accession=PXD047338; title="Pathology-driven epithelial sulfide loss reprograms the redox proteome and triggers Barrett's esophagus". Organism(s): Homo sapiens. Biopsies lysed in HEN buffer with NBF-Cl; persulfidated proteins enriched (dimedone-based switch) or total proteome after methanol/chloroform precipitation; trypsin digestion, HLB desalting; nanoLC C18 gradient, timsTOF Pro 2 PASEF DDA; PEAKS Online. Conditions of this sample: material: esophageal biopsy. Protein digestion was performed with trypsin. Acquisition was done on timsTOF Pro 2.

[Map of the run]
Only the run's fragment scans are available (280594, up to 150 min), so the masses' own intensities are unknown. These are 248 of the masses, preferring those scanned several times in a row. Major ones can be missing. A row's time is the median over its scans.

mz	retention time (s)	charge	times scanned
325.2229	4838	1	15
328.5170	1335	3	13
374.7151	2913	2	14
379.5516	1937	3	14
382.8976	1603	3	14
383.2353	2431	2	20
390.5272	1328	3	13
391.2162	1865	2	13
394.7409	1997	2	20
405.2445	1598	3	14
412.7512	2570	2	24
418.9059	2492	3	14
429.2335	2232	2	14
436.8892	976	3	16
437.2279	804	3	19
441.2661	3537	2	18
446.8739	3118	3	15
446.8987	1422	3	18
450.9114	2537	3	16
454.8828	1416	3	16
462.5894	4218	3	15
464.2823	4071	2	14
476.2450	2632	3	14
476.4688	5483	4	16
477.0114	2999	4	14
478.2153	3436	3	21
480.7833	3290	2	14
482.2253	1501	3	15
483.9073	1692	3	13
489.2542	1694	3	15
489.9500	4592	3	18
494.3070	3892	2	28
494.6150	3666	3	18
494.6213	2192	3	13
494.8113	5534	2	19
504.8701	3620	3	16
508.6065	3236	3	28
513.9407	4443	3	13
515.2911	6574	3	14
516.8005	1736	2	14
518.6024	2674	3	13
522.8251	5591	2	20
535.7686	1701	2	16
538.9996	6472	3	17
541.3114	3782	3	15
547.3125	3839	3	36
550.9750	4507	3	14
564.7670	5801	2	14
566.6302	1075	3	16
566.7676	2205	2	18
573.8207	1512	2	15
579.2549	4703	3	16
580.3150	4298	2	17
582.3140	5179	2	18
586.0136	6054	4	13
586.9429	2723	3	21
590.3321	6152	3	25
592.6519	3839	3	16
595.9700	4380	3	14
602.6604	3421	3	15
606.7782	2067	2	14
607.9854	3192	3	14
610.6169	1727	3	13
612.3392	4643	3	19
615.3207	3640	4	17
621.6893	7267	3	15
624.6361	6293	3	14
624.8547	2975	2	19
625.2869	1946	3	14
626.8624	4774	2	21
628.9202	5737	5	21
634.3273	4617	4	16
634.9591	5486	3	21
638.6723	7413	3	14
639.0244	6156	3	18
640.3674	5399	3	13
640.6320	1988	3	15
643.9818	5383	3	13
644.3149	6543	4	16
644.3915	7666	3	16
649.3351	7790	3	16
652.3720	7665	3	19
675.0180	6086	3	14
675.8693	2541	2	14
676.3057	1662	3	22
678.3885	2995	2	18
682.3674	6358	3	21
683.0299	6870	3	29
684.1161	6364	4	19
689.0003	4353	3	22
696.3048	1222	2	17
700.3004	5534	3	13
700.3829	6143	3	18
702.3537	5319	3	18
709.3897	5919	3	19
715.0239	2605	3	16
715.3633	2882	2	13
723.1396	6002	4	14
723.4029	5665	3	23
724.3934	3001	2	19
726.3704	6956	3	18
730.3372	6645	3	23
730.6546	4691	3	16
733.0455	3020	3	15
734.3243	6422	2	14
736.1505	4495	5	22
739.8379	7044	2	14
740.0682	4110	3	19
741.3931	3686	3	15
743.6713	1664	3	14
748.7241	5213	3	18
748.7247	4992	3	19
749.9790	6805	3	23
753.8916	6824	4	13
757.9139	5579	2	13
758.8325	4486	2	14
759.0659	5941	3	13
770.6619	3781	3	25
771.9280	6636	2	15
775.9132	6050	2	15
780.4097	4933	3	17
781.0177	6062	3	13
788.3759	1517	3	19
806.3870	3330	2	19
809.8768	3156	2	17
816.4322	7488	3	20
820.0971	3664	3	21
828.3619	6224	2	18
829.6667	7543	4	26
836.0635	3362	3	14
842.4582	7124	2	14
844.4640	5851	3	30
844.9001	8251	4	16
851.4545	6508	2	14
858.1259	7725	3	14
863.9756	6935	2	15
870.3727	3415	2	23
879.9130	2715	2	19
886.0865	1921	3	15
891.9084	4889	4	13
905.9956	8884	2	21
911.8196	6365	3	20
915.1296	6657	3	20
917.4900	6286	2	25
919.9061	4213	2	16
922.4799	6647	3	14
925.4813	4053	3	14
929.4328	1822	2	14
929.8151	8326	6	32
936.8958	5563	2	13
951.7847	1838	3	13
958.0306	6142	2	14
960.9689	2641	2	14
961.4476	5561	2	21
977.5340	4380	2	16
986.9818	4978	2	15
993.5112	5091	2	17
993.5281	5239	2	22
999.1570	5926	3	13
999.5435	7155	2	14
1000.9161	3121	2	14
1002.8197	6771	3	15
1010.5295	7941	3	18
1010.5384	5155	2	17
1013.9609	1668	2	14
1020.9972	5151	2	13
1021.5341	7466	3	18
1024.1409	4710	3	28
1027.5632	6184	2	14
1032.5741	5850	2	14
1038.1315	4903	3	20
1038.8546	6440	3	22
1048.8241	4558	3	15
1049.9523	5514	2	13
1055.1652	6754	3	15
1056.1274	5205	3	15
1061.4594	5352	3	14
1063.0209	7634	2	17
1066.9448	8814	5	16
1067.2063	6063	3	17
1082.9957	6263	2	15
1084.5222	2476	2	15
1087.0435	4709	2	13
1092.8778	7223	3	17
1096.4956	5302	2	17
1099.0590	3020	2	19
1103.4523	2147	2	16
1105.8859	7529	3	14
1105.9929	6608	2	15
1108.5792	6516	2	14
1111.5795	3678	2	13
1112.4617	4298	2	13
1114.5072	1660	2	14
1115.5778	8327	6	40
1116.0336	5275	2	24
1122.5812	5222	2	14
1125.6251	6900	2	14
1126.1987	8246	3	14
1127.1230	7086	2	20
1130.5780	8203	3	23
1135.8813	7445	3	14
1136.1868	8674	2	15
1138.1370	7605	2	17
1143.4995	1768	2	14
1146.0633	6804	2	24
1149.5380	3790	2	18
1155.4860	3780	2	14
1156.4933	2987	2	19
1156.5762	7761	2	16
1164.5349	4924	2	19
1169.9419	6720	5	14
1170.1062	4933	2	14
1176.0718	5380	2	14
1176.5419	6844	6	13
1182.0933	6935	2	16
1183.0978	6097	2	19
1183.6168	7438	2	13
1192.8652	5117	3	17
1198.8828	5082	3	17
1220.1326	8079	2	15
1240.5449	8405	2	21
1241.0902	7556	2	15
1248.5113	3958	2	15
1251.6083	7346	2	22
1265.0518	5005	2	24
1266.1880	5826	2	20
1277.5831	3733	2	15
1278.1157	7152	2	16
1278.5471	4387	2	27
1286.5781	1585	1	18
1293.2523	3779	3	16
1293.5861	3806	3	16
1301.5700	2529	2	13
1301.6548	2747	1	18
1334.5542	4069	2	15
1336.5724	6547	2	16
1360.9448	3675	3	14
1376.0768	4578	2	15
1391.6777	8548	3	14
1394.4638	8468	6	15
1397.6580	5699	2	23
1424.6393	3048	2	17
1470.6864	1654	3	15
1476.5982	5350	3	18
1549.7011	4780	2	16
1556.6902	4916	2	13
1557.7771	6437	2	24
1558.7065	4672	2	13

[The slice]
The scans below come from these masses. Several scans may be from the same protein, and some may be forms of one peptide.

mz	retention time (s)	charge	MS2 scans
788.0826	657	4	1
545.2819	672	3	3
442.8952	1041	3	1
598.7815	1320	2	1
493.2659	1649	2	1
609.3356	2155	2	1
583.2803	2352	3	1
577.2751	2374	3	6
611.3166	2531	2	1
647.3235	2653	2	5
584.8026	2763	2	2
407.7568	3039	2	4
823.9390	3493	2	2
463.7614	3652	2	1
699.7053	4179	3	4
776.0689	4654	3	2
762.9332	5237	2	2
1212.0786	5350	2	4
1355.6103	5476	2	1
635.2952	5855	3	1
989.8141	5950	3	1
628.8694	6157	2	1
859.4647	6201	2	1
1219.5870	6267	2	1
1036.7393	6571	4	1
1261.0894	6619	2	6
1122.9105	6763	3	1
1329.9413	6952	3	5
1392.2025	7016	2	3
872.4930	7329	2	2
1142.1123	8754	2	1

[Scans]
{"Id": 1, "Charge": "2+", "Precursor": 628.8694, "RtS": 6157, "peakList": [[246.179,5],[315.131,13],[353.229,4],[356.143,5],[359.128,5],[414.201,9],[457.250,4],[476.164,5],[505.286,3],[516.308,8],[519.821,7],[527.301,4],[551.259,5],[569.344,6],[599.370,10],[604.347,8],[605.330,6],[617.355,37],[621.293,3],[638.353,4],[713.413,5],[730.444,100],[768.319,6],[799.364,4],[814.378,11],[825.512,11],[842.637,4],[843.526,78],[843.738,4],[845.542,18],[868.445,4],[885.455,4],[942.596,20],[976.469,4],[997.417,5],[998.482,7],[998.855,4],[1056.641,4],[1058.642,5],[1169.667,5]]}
Labelled peaks:
516.308	y4
617.355	y5 +T
730.444	y6 +L
843.526	y7 +L
942.596	y8 +V
1056.641	y9 +N
315.131	b3 +AEN
414.201	b4 +V
713.413	y6-NH3
825.512	y7-H2O
519.821	y9-H2O 2+
Possible sequences: {"AENVLLTVLER": "fairly high"}

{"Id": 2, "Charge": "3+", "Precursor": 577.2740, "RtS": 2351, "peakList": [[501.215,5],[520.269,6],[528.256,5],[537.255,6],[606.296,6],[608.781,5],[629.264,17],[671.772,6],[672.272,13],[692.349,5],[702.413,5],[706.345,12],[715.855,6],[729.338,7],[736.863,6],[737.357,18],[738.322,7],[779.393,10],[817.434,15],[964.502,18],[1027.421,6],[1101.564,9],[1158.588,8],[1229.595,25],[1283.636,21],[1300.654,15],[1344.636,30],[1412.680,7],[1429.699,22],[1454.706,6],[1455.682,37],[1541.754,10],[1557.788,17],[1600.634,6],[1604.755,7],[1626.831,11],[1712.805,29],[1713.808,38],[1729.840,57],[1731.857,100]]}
Labelled peaks: none made
Possible sequences: unknown

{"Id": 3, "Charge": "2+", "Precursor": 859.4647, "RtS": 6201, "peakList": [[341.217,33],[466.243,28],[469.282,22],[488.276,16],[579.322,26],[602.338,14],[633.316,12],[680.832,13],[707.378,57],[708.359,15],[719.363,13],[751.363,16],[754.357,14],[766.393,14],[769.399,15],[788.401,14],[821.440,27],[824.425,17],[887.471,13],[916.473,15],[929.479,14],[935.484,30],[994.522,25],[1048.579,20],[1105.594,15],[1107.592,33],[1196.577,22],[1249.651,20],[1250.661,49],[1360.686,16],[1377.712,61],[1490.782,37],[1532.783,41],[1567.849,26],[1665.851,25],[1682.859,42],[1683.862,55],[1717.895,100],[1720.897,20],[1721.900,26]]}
Labelled peaks:
466.243	y3 +YQR
579.322	y4 +I
707.378	y6 +GA
935.484	y8 +DL
1048.579	y9 +L
1105.594	y10 +G
1249.651	y12 +GS
1377.712	y13 +Q
1490.782	y14 +L
341.217	b3 +NLL
469.282	b4 +Q
1360.686	y13-NH3
994.522	b10-NH3
Possible sequences: {"NLLQGSGLDLGAIYQR": "high"}

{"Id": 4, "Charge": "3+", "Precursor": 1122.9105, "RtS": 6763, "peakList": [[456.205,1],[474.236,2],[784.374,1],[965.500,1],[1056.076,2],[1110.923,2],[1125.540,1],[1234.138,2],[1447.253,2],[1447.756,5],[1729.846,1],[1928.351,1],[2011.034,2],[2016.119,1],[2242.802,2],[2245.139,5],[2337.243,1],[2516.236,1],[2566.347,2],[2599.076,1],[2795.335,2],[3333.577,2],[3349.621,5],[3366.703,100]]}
Labelled peaks:
2011.034	y18
1234.138	y22 2+
2566.347	y23 +V
1447.253	y26 2+ +PTE
456.205	b5-H2O
3366.703	p
1447.756	y26 2+ isotope
Possible sequences: {"AATTEPTEVEEVVPALEPTETLLSEKEINAR": "low"}

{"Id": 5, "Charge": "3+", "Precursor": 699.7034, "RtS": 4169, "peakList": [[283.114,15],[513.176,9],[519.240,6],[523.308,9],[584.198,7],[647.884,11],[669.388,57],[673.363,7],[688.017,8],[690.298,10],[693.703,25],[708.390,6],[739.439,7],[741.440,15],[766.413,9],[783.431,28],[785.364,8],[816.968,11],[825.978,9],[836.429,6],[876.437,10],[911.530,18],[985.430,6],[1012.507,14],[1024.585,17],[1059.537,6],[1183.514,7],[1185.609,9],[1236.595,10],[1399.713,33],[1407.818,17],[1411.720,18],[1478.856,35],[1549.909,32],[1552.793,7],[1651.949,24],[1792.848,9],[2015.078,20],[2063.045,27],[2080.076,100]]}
Labelled peaks:
669.388	y6
783.431	y7 +N
911.530	y8 +K
647.884	y12 2+
1407.818	y13 +L
1478.856	y14 +A
1549.909	y15 +A
825.978	y16 2+ +T
690.298	b7
766.413	y7-NH3
816.968	y16-H2O 2+
785.364	b8-H2O
985.430	b10-NH3
1411.720	b14-NH3
693.703	p-H2O 3+
Possible sequences: {"QGNM(ox)TAALQAALKNPPINTK": "fairly high"}

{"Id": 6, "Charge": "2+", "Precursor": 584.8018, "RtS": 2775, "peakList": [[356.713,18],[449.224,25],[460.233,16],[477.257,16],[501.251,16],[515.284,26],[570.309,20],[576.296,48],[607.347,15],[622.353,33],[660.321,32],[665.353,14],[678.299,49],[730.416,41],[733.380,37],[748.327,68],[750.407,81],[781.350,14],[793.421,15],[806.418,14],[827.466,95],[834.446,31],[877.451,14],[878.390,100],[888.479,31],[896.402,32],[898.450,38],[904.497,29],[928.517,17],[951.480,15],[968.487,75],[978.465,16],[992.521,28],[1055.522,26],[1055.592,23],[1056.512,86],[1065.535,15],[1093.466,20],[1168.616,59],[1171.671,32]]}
Labelled peaks:
622.353	y5
750.407	y6 +Q
449.224	y7 2+ +M(ox)
968.487	y8 +A
1055.522	y9 +S
733.380	y6-NH3
576.296	p-NH3 2+
Possible sequences: {"ISAM(ox)QSIFQK": "high"}

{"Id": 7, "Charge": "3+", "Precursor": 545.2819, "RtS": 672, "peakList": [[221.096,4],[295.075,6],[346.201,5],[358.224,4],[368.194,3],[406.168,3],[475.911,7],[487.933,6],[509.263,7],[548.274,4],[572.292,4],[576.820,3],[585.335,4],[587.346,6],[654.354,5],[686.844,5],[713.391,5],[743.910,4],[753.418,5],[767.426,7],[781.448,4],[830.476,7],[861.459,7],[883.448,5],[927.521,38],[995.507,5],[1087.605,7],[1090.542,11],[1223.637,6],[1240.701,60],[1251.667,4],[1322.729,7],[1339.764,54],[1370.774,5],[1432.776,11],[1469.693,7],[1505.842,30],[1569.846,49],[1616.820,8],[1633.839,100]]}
Labelled peaks:
587.346	y5
358.224	y6 2+ +K
830.476	y7 +D
927.521	y8 +P
585.335	y10 2+ +NK
1240.701	y11 +A
1339.764	y12 +V
743.910	y13 2+ +M(ox)
295.075	b2 +M(ox)M(ox)
576.820	y10-NH3 2+
1322.729	y12-NH3
1633.839	p
Possible sequences: {"M(ox)M(ox)VANKPDKIQQAK": "high"}

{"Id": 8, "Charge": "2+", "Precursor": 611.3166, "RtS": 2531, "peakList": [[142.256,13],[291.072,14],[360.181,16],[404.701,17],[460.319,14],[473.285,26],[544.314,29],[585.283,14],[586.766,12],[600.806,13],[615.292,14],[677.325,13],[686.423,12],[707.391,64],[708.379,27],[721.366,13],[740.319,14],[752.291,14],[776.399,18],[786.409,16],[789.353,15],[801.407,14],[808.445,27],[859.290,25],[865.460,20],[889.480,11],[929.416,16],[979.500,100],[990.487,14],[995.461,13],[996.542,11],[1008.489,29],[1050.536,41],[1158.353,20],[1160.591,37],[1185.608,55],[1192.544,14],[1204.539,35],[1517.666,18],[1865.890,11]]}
Labelled peaks:
473.285	y5
544.314	y6 +A
707.391	y7 +Y
808.445	y8 +T
865.460	y9 +G
979.500	y10 +N
990.487	b10
Possible sequences: {"ELNGTYAIAGGR": "high"}

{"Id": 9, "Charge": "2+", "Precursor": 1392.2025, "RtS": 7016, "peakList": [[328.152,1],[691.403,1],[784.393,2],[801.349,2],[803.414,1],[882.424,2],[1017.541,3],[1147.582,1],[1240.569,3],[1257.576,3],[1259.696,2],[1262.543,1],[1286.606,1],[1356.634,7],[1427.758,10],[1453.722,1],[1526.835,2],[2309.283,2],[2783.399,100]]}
Labelled peaks:
1017.541	y9
1259.696	y11 +LE
1427.758	y13 +PA
1526.835	y14 +V
801.349	b8
1257.576	b12
1356.634	b13 +V
1453.722	b14 +P
882.424	b9-H2O
2783.399	p
Possible sequences: {"AATTEPTEVEEVVPALEPTETLLSEK": "low"}

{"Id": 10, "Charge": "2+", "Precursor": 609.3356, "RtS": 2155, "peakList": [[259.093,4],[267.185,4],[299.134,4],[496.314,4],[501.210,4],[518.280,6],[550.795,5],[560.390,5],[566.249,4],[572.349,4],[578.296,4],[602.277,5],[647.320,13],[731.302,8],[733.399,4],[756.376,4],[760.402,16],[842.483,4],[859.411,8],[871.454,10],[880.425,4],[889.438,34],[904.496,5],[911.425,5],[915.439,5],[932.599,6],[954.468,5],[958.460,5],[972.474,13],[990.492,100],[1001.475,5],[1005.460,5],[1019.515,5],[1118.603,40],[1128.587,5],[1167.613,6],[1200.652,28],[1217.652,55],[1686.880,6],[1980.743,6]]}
Labelled peaks:
518.280	y4
647.320	y5 +E
760.402	y6 +I
889.438	y7 +E
990.492	y8 +T
1118.603	y9 +K
958.460	b8
972.474	y8-H2O
550.795	y9-H2O 2+
1217.652	p
259.093	int EE
Possible sequences: {"VKTEIEEELK": "high"}

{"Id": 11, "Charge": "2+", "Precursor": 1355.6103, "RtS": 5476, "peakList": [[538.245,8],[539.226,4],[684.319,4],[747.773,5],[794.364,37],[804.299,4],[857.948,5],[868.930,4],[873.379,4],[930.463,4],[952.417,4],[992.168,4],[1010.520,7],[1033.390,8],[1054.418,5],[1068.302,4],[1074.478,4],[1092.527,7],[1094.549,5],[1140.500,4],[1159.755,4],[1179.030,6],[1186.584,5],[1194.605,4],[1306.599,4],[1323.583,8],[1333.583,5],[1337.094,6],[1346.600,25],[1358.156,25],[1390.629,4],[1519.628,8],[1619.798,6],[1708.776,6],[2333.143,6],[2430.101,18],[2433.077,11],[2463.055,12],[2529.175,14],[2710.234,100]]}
Labelled peaks:
538.245	y4
794.364	y6 +QQ
1092.527	y9 +QAV
873.379	b8
1390.629	b13
1519.628	b14 +E
2430.101	b22
2529.175	b23 +V
1346.600	p-H2O 2+
2710.234	p
Possible sequences: {"VAEDLESEGLM(ox)AEEVQAVQQQEVY": "fairly high"}

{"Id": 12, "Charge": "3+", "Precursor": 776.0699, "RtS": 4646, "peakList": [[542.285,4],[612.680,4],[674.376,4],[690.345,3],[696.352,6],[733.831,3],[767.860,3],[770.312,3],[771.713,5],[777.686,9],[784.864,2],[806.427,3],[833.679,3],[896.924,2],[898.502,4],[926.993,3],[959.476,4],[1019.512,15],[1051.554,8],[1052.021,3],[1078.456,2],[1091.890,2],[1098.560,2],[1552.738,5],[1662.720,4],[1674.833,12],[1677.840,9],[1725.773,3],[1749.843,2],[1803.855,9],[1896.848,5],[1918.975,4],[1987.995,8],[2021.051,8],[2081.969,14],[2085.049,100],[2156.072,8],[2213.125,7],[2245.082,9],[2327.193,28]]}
Labelled peaks:
1674.833	y15
1803.855	y16 +E
1987.995	y18 +AL
2085.049	y19 +P
2156.072	y20 +A
2213.125	y21 +G
1098.560	y10-NH3
2021.051	y19-CH4SO
Possible sequences: {"LGAPALEGVQQM(ox)PGFPEGSLRR": "fairly high"}

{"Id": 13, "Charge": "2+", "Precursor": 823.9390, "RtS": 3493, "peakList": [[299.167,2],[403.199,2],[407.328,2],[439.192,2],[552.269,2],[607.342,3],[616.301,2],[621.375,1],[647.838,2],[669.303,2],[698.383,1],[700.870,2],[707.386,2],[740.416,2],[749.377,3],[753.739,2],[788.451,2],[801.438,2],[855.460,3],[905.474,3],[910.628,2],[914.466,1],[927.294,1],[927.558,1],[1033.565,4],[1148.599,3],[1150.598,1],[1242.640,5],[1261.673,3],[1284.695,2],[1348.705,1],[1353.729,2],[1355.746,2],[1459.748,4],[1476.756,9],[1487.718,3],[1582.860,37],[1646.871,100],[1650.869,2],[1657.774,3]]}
Labelled peaks:
905.474	y8
1033.565	y9 +K
1148.599	y10 +D
1261.673	y11 +L
1348.705	y12 +S
1476.756	y13 +Q
299.167	b3 +AVQ
1353.729	b13
1459.748	y13-NH3
1646.871	p
Possible sequences: {"AVQSLDKNGVDLLM(ox)K": "fairly high"}

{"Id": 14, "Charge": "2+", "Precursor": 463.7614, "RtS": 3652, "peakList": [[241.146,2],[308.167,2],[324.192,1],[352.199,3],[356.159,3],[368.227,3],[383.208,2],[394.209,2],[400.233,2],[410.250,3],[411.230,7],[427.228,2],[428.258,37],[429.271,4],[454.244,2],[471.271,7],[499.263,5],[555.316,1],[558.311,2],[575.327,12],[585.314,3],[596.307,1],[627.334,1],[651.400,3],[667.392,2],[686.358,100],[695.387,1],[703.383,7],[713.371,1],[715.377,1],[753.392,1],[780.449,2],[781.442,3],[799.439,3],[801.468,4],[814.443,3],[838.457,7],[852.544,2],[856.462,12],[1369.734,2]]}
Labelled peaks:
428.258	y4
499.263	b5
596.307	b6 +P
695.387	b7 +V
410.250	y4-H2O
411.230	y4-NH3
838.457	y8-NH3
471.271	a5
667.392	a7
Possible sequences: {"ARGVDPVGR": "fairly high"}

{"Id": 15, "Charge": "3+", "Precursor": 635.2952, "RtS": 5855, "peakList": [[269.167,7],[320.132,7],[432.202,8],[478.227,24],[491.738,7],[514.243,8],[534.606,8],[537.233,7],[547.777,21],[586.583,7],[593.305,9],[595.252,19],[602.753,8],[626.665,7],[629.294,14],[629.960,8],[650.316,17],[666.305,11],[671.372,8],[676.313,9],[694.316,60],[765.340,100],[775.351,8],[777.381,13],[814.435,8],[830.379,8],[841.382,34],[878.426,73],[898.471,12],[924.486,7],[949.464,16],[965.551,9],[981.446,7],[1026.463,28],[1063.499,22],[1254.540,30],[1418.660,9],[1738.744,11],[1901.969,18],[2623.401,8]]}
Labelled peaks:
537.233	y4
650.316	y5 +L
765.340	y6 +D
878.426	y7 +L
949.464	y8 +A
1063.499	y9 +N
595.252	b5
694.316	b6 +V
841.382	b7 +F
478.227	b8 2+ +N
1026.463	b9 +A
676.313	b6-H2O
629.294	p-H2O 3+
Possible sequences: {"M(ox)KGFDVFNALDLM(ox)ENK": "high"}

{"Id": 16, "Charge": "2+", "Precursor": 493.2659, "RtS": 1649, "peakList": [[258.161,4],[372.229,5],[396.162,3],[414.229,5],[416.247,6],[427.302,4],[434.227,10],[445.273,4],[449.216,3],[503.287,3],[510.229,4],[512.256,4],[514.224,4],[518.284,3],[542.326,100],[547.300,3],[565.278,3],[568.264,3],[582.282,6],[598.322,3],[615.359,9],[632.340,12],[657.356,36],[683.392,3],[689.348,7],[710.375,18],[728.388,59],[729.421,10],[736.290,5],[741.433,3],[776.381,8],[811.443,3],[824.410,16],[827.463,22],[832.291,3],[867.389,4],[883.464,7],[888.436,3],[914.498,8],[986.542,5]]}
Labelled peaks:
445.273	y4
542.326	y5 +P
657.356	y6 +D
728.388	y7 +A
827.463	y8 +V
414.229	y8 2+
914.498	y9 +S
710.375	y7-H2O
Possible sequences: {"ASVADPGQLK": "high"}

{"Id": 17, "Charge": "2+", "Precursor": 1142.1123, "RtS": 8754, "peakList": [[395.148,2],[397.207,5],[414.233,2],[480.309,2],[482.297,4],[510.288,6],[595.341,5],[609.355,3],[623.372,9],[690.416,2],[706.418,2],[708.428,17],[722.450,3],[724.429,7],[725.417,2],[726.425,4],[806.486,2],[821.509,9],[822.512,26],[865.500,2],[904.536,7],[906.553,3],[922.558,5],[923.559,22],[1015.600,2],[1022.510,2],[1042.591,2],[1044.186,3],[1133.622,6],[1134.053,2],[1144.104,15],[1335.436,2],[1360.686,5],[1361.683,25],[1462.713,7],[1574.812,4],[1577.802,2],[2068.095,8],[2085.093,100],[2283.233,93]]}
Labelled peaks: none made
Possible sequences: not identified

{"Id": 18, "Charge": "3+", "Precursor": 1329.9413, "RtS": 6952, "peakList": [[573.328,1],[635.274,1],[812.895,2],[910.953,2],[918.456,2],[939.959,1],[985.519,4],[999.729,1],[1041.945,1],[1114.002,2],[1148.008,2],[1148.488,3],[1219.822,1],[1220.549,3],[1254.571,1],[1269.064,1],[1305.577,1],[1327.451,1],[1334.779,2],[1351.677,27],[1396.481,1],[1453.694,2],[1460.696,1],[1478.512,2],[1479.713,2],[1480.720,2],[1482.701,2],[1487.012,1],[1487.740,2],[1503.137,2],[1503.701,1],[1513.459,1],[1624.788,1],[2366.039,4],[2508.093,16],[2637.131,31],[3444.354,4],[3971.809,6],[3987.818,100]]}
Labelled peaks:
573.328	y5
985.519	y9
1351.677	y13
1480.720	y14 +E
918.456	y19 2+
1269.064	y25 2+
1148.008	b20 2+
2366.039	b21 +A
2508.093	b23 +AA
1254.571	b23 2+
2637.131	b24 +E
3987.818	p
Possible sequences: {"VDIDEFDENKFVDEQEEAAAAAAEPGPDPSEVDGLLR": "low"}

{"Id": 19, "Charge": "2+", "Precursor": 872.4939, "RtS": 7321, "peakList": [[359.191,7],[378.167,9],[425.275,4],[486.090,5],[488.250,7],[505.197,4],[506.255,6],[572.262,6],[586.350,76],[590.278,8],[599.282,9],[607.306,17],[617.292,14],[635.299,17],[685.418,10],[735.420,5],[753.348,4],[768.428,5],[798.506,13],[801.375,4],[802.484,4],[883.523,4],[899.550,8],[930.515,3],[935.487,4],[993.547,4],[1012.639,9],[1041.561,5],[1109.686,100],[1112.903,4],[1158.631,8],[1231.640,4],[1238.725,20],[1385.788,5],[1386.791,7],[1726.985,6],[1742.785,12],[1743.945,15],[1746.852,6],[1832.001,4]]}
Labelled peaks:
586.350	y5
685.418	y6 +V
798.506	y7 +L
899.550	y8 +T
1012.639	y9 +L
1109.686	y10 +P
1238.725	y11 +E
1385.788	y12 +F
359.191	b4
506.255	b5 +F
635.299	b6 +E
1158.631	b11
735.420	y13-NH3 2+
488.250	b5-H2O
617.292	b6-H2O
1041.561	b10-H2O
607.306	a6
425.275	int PLTL
1386.791	y12 isotope
Possible sequences: {"GSLTFEPLTLVPIQTK": "high"}

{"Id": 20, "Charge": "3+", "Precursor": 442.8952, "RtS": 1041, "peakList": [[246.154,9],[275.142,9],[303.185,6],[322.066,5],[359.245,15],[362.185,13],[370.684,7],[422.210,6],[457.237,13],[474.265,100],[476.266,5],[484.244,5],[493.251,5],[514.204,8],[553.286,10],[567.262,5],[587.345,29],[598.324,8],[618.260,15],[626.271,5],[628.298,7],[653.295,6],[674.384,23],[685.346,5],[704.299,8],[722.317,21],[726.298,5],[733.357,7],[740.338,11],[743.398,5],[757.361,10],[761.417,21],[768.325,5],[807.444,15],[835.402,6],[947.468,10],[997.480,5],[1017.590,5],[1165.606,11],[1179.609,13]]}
Labelled peaks:
246.154	y2 +AR
359.245	y3 +I
474.265	y4 +D
587.345	y5 +L
674.384	y6 +S
761.417	y7 +S
947.468	y9 +GE
362.185	y10 3+ +H
653.295	b6
740.338	b7 +S
457.237	y4-NH3
743.398	y7-H2O
722.317	b7-H2O
835.402	b8-H2O
Possible sequences: {"NKHGESSLDIAR": "high"}

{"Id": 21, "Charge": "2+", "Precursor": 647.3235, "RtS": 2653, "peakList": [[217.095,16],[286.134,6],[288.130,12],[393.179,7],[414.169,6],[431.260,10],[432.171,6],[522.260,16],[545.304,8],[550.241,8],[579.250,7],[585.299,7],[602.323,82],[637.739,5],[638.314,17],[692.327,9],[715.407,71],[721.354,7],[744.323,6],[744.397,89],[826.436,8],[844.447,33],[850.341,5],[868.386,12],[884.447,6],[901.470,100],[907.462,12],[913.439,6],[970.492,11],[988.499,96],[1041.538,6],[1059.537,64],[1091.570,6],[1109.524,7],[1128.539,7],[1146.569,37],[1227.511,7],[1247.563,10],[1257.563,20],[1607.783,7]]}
Labelled peaks:
431.260	y4
545.304	y5 +N
602.323	y6 +G
715.407	y7 +L
844.447	y8 +E
901.470	y9 +G
988.499	y10 +S
1059.537	y11 +A
1146.569	y12 +S
393.179	b4
692.327	b7 +GEL
585.299	y6-NH3
826.436	y8-H2O
884.447	y9-NH3
970.492	y10-H2O
1041.538	y11-H2O
217.095	b2-H2O
288.130	b3-H2O
638.314	p-H2O 2+
Possible sequences: {"FSASGELGNGNIK": "high"}

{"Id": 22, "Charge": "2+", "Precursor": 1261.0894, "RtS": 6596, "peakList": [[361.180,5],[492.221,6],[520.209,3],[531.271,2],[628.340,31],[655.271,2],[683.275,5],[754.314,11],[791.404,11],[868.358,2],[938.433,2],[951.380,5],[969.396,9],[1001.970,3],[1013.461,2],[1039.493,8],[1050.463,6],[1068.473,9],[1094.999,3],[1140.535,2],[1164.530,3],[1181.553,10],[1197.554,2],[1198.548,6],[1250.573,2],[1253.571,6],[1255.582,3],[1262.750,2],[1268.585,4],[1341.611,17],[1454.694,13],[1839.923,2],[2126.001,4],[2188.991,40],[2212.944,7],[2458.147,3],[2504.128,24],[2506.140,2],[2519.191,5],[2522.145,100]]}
Labelled peaks: none made
Possible sequences: no reliable match

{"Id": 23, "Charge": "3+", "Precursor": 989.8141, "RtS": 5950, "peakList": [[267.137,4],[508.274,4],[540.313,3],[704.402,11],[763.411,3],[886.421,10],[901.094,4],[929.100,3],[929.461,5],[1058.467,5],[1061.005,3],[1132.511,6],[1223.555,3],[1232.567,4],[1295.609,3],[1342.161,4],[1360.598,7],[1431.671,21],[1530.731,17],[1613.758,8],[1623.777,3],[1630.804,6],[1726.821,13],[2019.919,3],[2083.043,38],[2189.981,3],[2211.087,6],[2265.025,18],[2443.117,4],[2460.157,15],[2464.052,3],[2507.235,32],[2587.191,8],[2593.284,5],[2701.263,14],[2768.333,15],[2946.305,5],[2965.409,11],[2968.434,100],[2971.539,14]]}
Labelled peaks:
267.137	y2 +TF
508.274	y4 +QL
704.402	y6 +PV
1223.555	y10
1360.598	b12
1431.671	b13 +A
1530.731	b14 +V
1132.511	b20 2+
2460.157	b22 +PV
2701.263	b24 +QL
929.461	y8-H2O
1613.758	b15-H2O
1726.821	b16-H2O
2443.117	b22-NH3
1342.161	b24-H2O 2+
Possible sequences: {"LSQTSNVDKEEEAVTIEM(ox)NEPVQLTF": "fairly high"}

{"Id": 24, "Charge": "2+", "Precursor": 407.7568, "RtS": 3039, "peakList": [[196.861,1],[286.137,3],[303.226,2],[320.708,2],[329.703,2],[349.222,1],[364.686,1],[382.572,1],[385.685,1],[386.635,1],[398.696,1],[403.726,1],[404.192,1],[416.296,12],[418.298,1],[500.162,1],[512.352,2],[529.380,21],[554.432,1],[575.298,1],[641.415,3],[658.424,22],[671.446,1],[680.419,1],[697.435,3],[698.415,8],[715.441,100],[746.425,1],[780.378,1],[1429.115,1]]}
Labelled peaks:
416.296	y3 +RLK
529.380	y4 +L
715.441	y6 +AD
286.137	b3 +VAD
512.352	y4-NH3
697.435	y6-H2O
698.415	y6-NH3
349.222	y6-H2O 2+
Possible sequences: {"VADLRLK": "low"}

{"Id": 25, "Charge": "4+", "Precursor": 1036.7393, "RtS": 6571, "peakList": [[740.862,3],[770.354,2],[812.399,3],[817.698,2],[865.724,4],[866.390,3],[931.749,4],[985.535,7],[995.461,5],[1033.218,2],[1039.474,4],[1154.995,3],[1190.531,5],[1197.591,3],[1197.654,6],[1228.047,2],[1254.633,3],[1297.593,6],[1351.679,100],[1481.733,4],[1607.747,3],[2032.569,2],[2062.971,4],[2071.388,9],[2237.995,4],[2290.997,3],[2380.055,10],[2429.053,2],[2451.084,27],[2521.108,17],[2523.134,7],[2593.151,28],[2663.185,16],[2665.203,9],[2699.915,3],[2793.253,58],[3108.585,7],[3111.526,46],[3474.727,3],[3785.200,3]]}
Labelled peaks:
985.535	y9
1197.591	y11 +PD
1254.633	y12 +G
1351.679	y13 +P
740.862	y14 2+ +E
1607.747	b13
2237.995	b18
1154.995	b19 2+ +A
770.354	b19 3+
2380.055	b20 +A
1190.531	b20 2+
2451.084	b21 +A
817.698	b21 3+
2593.151	b23 +AA
2793.253	b25 +AE
931.749	b25 3+
2290.997	b19-H2O
Possible sequences: {"RVDIDEFDENKFVDEQEEAAAAAAEPGPDPSEVDGLLR": "fairly high"}

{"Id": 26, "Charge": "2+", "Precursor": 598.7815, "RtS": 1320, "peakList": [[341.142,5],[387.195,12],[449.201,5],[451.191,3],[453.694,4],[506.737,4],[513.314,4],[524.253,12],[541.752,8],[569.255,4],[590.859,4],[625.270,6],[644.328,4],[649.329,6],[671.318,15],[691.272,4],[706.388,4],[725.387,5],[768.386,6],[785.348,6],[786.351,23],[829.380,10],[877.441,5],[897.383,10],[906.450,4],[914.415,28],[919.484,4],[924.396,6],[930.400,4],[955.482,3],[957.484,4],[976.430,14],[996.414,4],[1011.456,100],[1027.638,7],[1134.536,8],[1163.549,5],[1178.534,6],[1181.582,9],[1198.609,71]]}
Labelled peaks:
897.383	y7
449.201	y7 2+
1011.456	y9 +GG
387.195	b5
786.351	b8 +MHM
524.253	y4-H2O
Possible sequences: {"GKGGSMHMYTK": "medium"}

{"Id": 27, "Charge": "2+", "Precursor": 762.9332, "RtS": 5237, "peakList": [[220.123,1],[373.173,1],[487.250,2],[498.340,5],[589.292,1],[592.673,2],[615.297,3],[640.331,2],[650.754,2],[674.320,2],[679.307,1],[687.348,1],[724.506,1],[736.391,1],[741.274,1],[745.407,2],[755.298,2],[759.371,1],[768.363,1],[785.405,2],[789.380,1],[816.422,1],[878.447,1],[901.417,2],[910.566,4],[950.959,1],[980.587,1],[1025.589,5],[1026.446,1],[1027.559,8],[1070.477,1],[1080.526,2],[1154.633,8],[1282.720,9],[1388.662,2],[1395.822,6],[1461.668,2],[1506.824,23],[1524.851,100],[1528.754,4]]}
Labelled peaks:
498.340	y4
724.506	y6 +LL
910.566	y8 +GE
1025.589	y9 +N(deam)
1154.633	y10 +E
1282.720	y11 +K
1395.822	y12 +L
615.297	b5
1524.851	p
Possible sequences: {"ELKEN(deam)GELLPILR": "high"}

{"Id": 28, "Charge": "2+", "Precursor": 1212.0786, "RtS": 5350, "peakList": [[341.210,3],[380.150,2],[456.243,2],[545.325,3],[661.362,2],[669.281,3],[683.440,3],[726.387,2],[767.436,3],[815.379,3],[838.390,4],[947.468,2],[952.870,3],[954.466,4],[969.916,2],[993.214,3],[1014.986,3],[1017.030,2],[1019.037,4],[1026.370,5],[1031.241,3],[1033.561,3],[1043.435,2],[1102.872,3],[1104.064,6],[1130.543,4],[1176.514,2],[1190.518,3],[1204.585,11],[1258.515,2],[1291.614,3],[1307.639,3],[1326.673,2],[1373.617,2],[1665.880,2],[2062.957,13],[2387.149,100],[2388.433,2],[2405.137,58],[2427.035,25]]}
Labelled peaks: none made
Possible sequences: none found

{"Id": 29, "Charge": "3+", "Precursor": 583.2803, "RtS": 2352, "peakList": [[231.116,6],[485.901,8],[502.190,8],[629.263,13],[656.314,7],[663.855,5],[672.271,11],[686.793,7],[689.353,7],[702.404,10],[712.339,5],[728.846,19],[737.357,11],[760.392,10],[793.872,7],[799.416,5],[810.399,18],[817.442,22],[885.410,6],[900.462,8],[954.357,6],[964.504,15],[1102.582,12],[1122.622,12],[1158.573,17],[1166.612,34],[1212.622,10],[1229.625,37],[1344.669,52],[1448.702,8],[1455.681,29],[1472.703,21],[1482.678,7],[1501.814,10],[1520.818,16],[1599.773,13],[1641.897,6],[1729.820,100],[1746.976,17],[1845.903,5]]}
Labelled peaks:
702.404	y6
817.442	y7 +D
964.504	y8 +F
1158.573	y10 +GH
1229.625	y11 +A
1344.669	y12 +D
1472.703	y13 +Q
810.399	y14 2+ +F
799.416	y7-H2O
1212.622	y11-NH3
1455.681	y13-NH3
502.190	b4-NH3
629.263	b6-H2O
672.271	b12-NH3 2+
Possible sequences: {"QFQDAGHFDAENIKK": "high"}

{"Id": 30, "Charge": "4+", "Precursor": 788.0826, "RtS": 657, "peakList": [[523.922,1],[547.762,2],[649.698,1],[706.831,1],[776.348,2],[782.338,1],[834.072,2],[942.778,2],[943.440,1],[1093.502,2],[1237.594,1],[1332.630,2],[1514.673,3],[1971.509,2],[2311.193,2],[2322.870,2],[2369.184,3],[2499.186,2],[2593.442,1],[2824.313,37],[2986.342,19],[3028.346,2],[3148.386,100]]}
Labelled peaks: none made
Possible sequences: none found

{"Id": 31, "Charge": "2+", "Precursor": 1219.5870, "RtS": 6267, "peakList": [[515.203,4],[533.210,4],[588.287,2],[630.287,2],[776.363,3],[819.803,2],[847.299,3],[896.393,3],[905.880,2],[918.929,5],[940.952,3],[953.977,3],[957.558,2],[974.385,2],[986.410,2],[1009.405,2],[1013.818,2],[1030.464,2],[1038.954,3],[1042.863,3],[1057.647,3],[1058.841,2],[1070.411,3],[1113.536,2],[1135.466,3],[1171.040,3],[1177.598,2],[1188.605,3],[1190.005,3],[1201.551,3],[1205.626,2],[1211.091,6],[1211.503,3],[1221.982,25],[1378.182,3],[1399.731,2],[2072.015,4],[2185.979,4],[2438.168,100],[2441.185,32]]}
Labelled peaks:
533.210	b5
515.203	b5-H2O
1211.091	p-NH3 2+
Possible sequences: {"NTSTEPAEYQLM(ox)TGLQILQER": "low"}

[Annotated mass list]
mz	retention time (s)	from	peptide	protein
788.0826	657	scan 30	unknown	-
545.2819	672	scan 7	M(ox)M(ox)VANKPDKIQQAK	SNX2
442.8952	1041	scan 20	NKHGESSLDIAR	ANKRD22
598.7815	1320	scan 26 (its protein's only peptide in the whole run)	GKGGSMHMYTK (uncertain)	PDHA2, if the peptide is right (rests on one peptide)
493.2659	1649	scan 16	ASVADPGQLK	SYTL1
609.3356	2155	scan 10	VKTEIEEELK	BCL2L13
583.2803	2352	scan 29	QFQDAGHFDAENIKK	SPTAN1
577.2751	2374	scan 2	unknown	-
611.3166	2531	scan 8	ELNGTYAIAGGR	SYK
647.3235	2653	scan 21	FSASGELGNGNIK	PCNA
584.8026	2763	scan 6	ISAM(ox)QSIFQK	MAB21L4
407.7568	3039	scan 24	VADLRLK (only a guess)	XPNPEP1, if the peptide is right
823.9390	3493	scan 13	AVQSLDKNGVDLLM(ox)K	ARPC5
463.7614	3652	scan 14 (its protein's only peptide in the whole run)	ARGVDPVGR	TFR2 (rests on one peptide)
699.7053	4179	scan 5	QGNM(ox)TAALQAALKNPPINTK	ARPC5
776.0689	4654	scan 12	LGAPALEGVQQM(ox)PGFPEGSLRR	MAB21L4
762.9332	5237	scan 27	ELKEN(deam)GELLPILR	GLRX3
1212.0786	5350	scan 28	unknown	-
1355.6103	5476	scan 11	VAEDLESEGLM(ox)AEEVQAVQQQEVY	SPTAN1
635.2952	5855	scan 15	M(ox)KGFDVFNALDLM(ox)ENK	NMT1
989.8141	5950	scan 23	LSQTSNVDKEEEAVTIEM(ox)NEPVQLTF	PCNA
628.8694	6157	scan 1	AENVLLTVLER	MAB21L4
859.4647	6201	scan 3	NLLQGSGLDLGAIYQR	MAB21L4
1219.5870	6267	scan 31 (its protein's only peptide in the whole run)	NTSTEPAEYQLM(ox)TGLQILQER (uncertain)	MTIF3, if the peptide is right (rests on one peptide)
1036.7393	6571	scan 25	RVDIDEFDENKFVDEQEEAAAAAAEPGPDPSEVDGLLR	ARPC5L
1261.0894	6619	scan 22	unknown	-
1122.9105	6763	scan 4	AATTEPTEVEEVVPALEPTETLLSEKEINAR (uncertain)	BCL2L13, if the peptide is right
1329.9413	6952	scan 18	VDIDEFDENKFVDEQEEAAAAAAEPGPDPSEVDGLLR (uncertain)	ARPC5L, if the peptide is right
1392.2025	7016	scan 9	AATTEPTEVEEVVPALEPTETLLSEK (uncertain)	BCL2L13, if the peptide is right
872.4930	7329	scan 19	GSLTFEPLTLVPIQTK	XPNPEP1
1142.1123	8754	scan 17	unknown	-

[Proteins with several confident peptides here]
- Scans 1, 3, 6 and 12: 4 peptides of Protein mab-21-like 4 (MAB21L4, Q08AI8). These scans cover residues 39-49, 209-230, 346-361 and 429-438 of its 447 residues.
- Scans 5 and 13: 2 peptides of Actin-related protein 2/3 complex subunit 5 (ARPC5, O15511). These scans cover residues 48-67 and 94-108 of its 151 residues.
- Scans 11 and 29: 2 peptides of Spectrin alpha chain, non-erythrocytic 1 (SPTAN1, Q13813). These scans cover residues 743-757 and 1153-1176 of its 2472 residues.
- Scans 21 and 23: 2 peptides of Proliferating cell nuclear antigen (PCNA, P12004). These scans cover residues 169-207 of its 261 residues.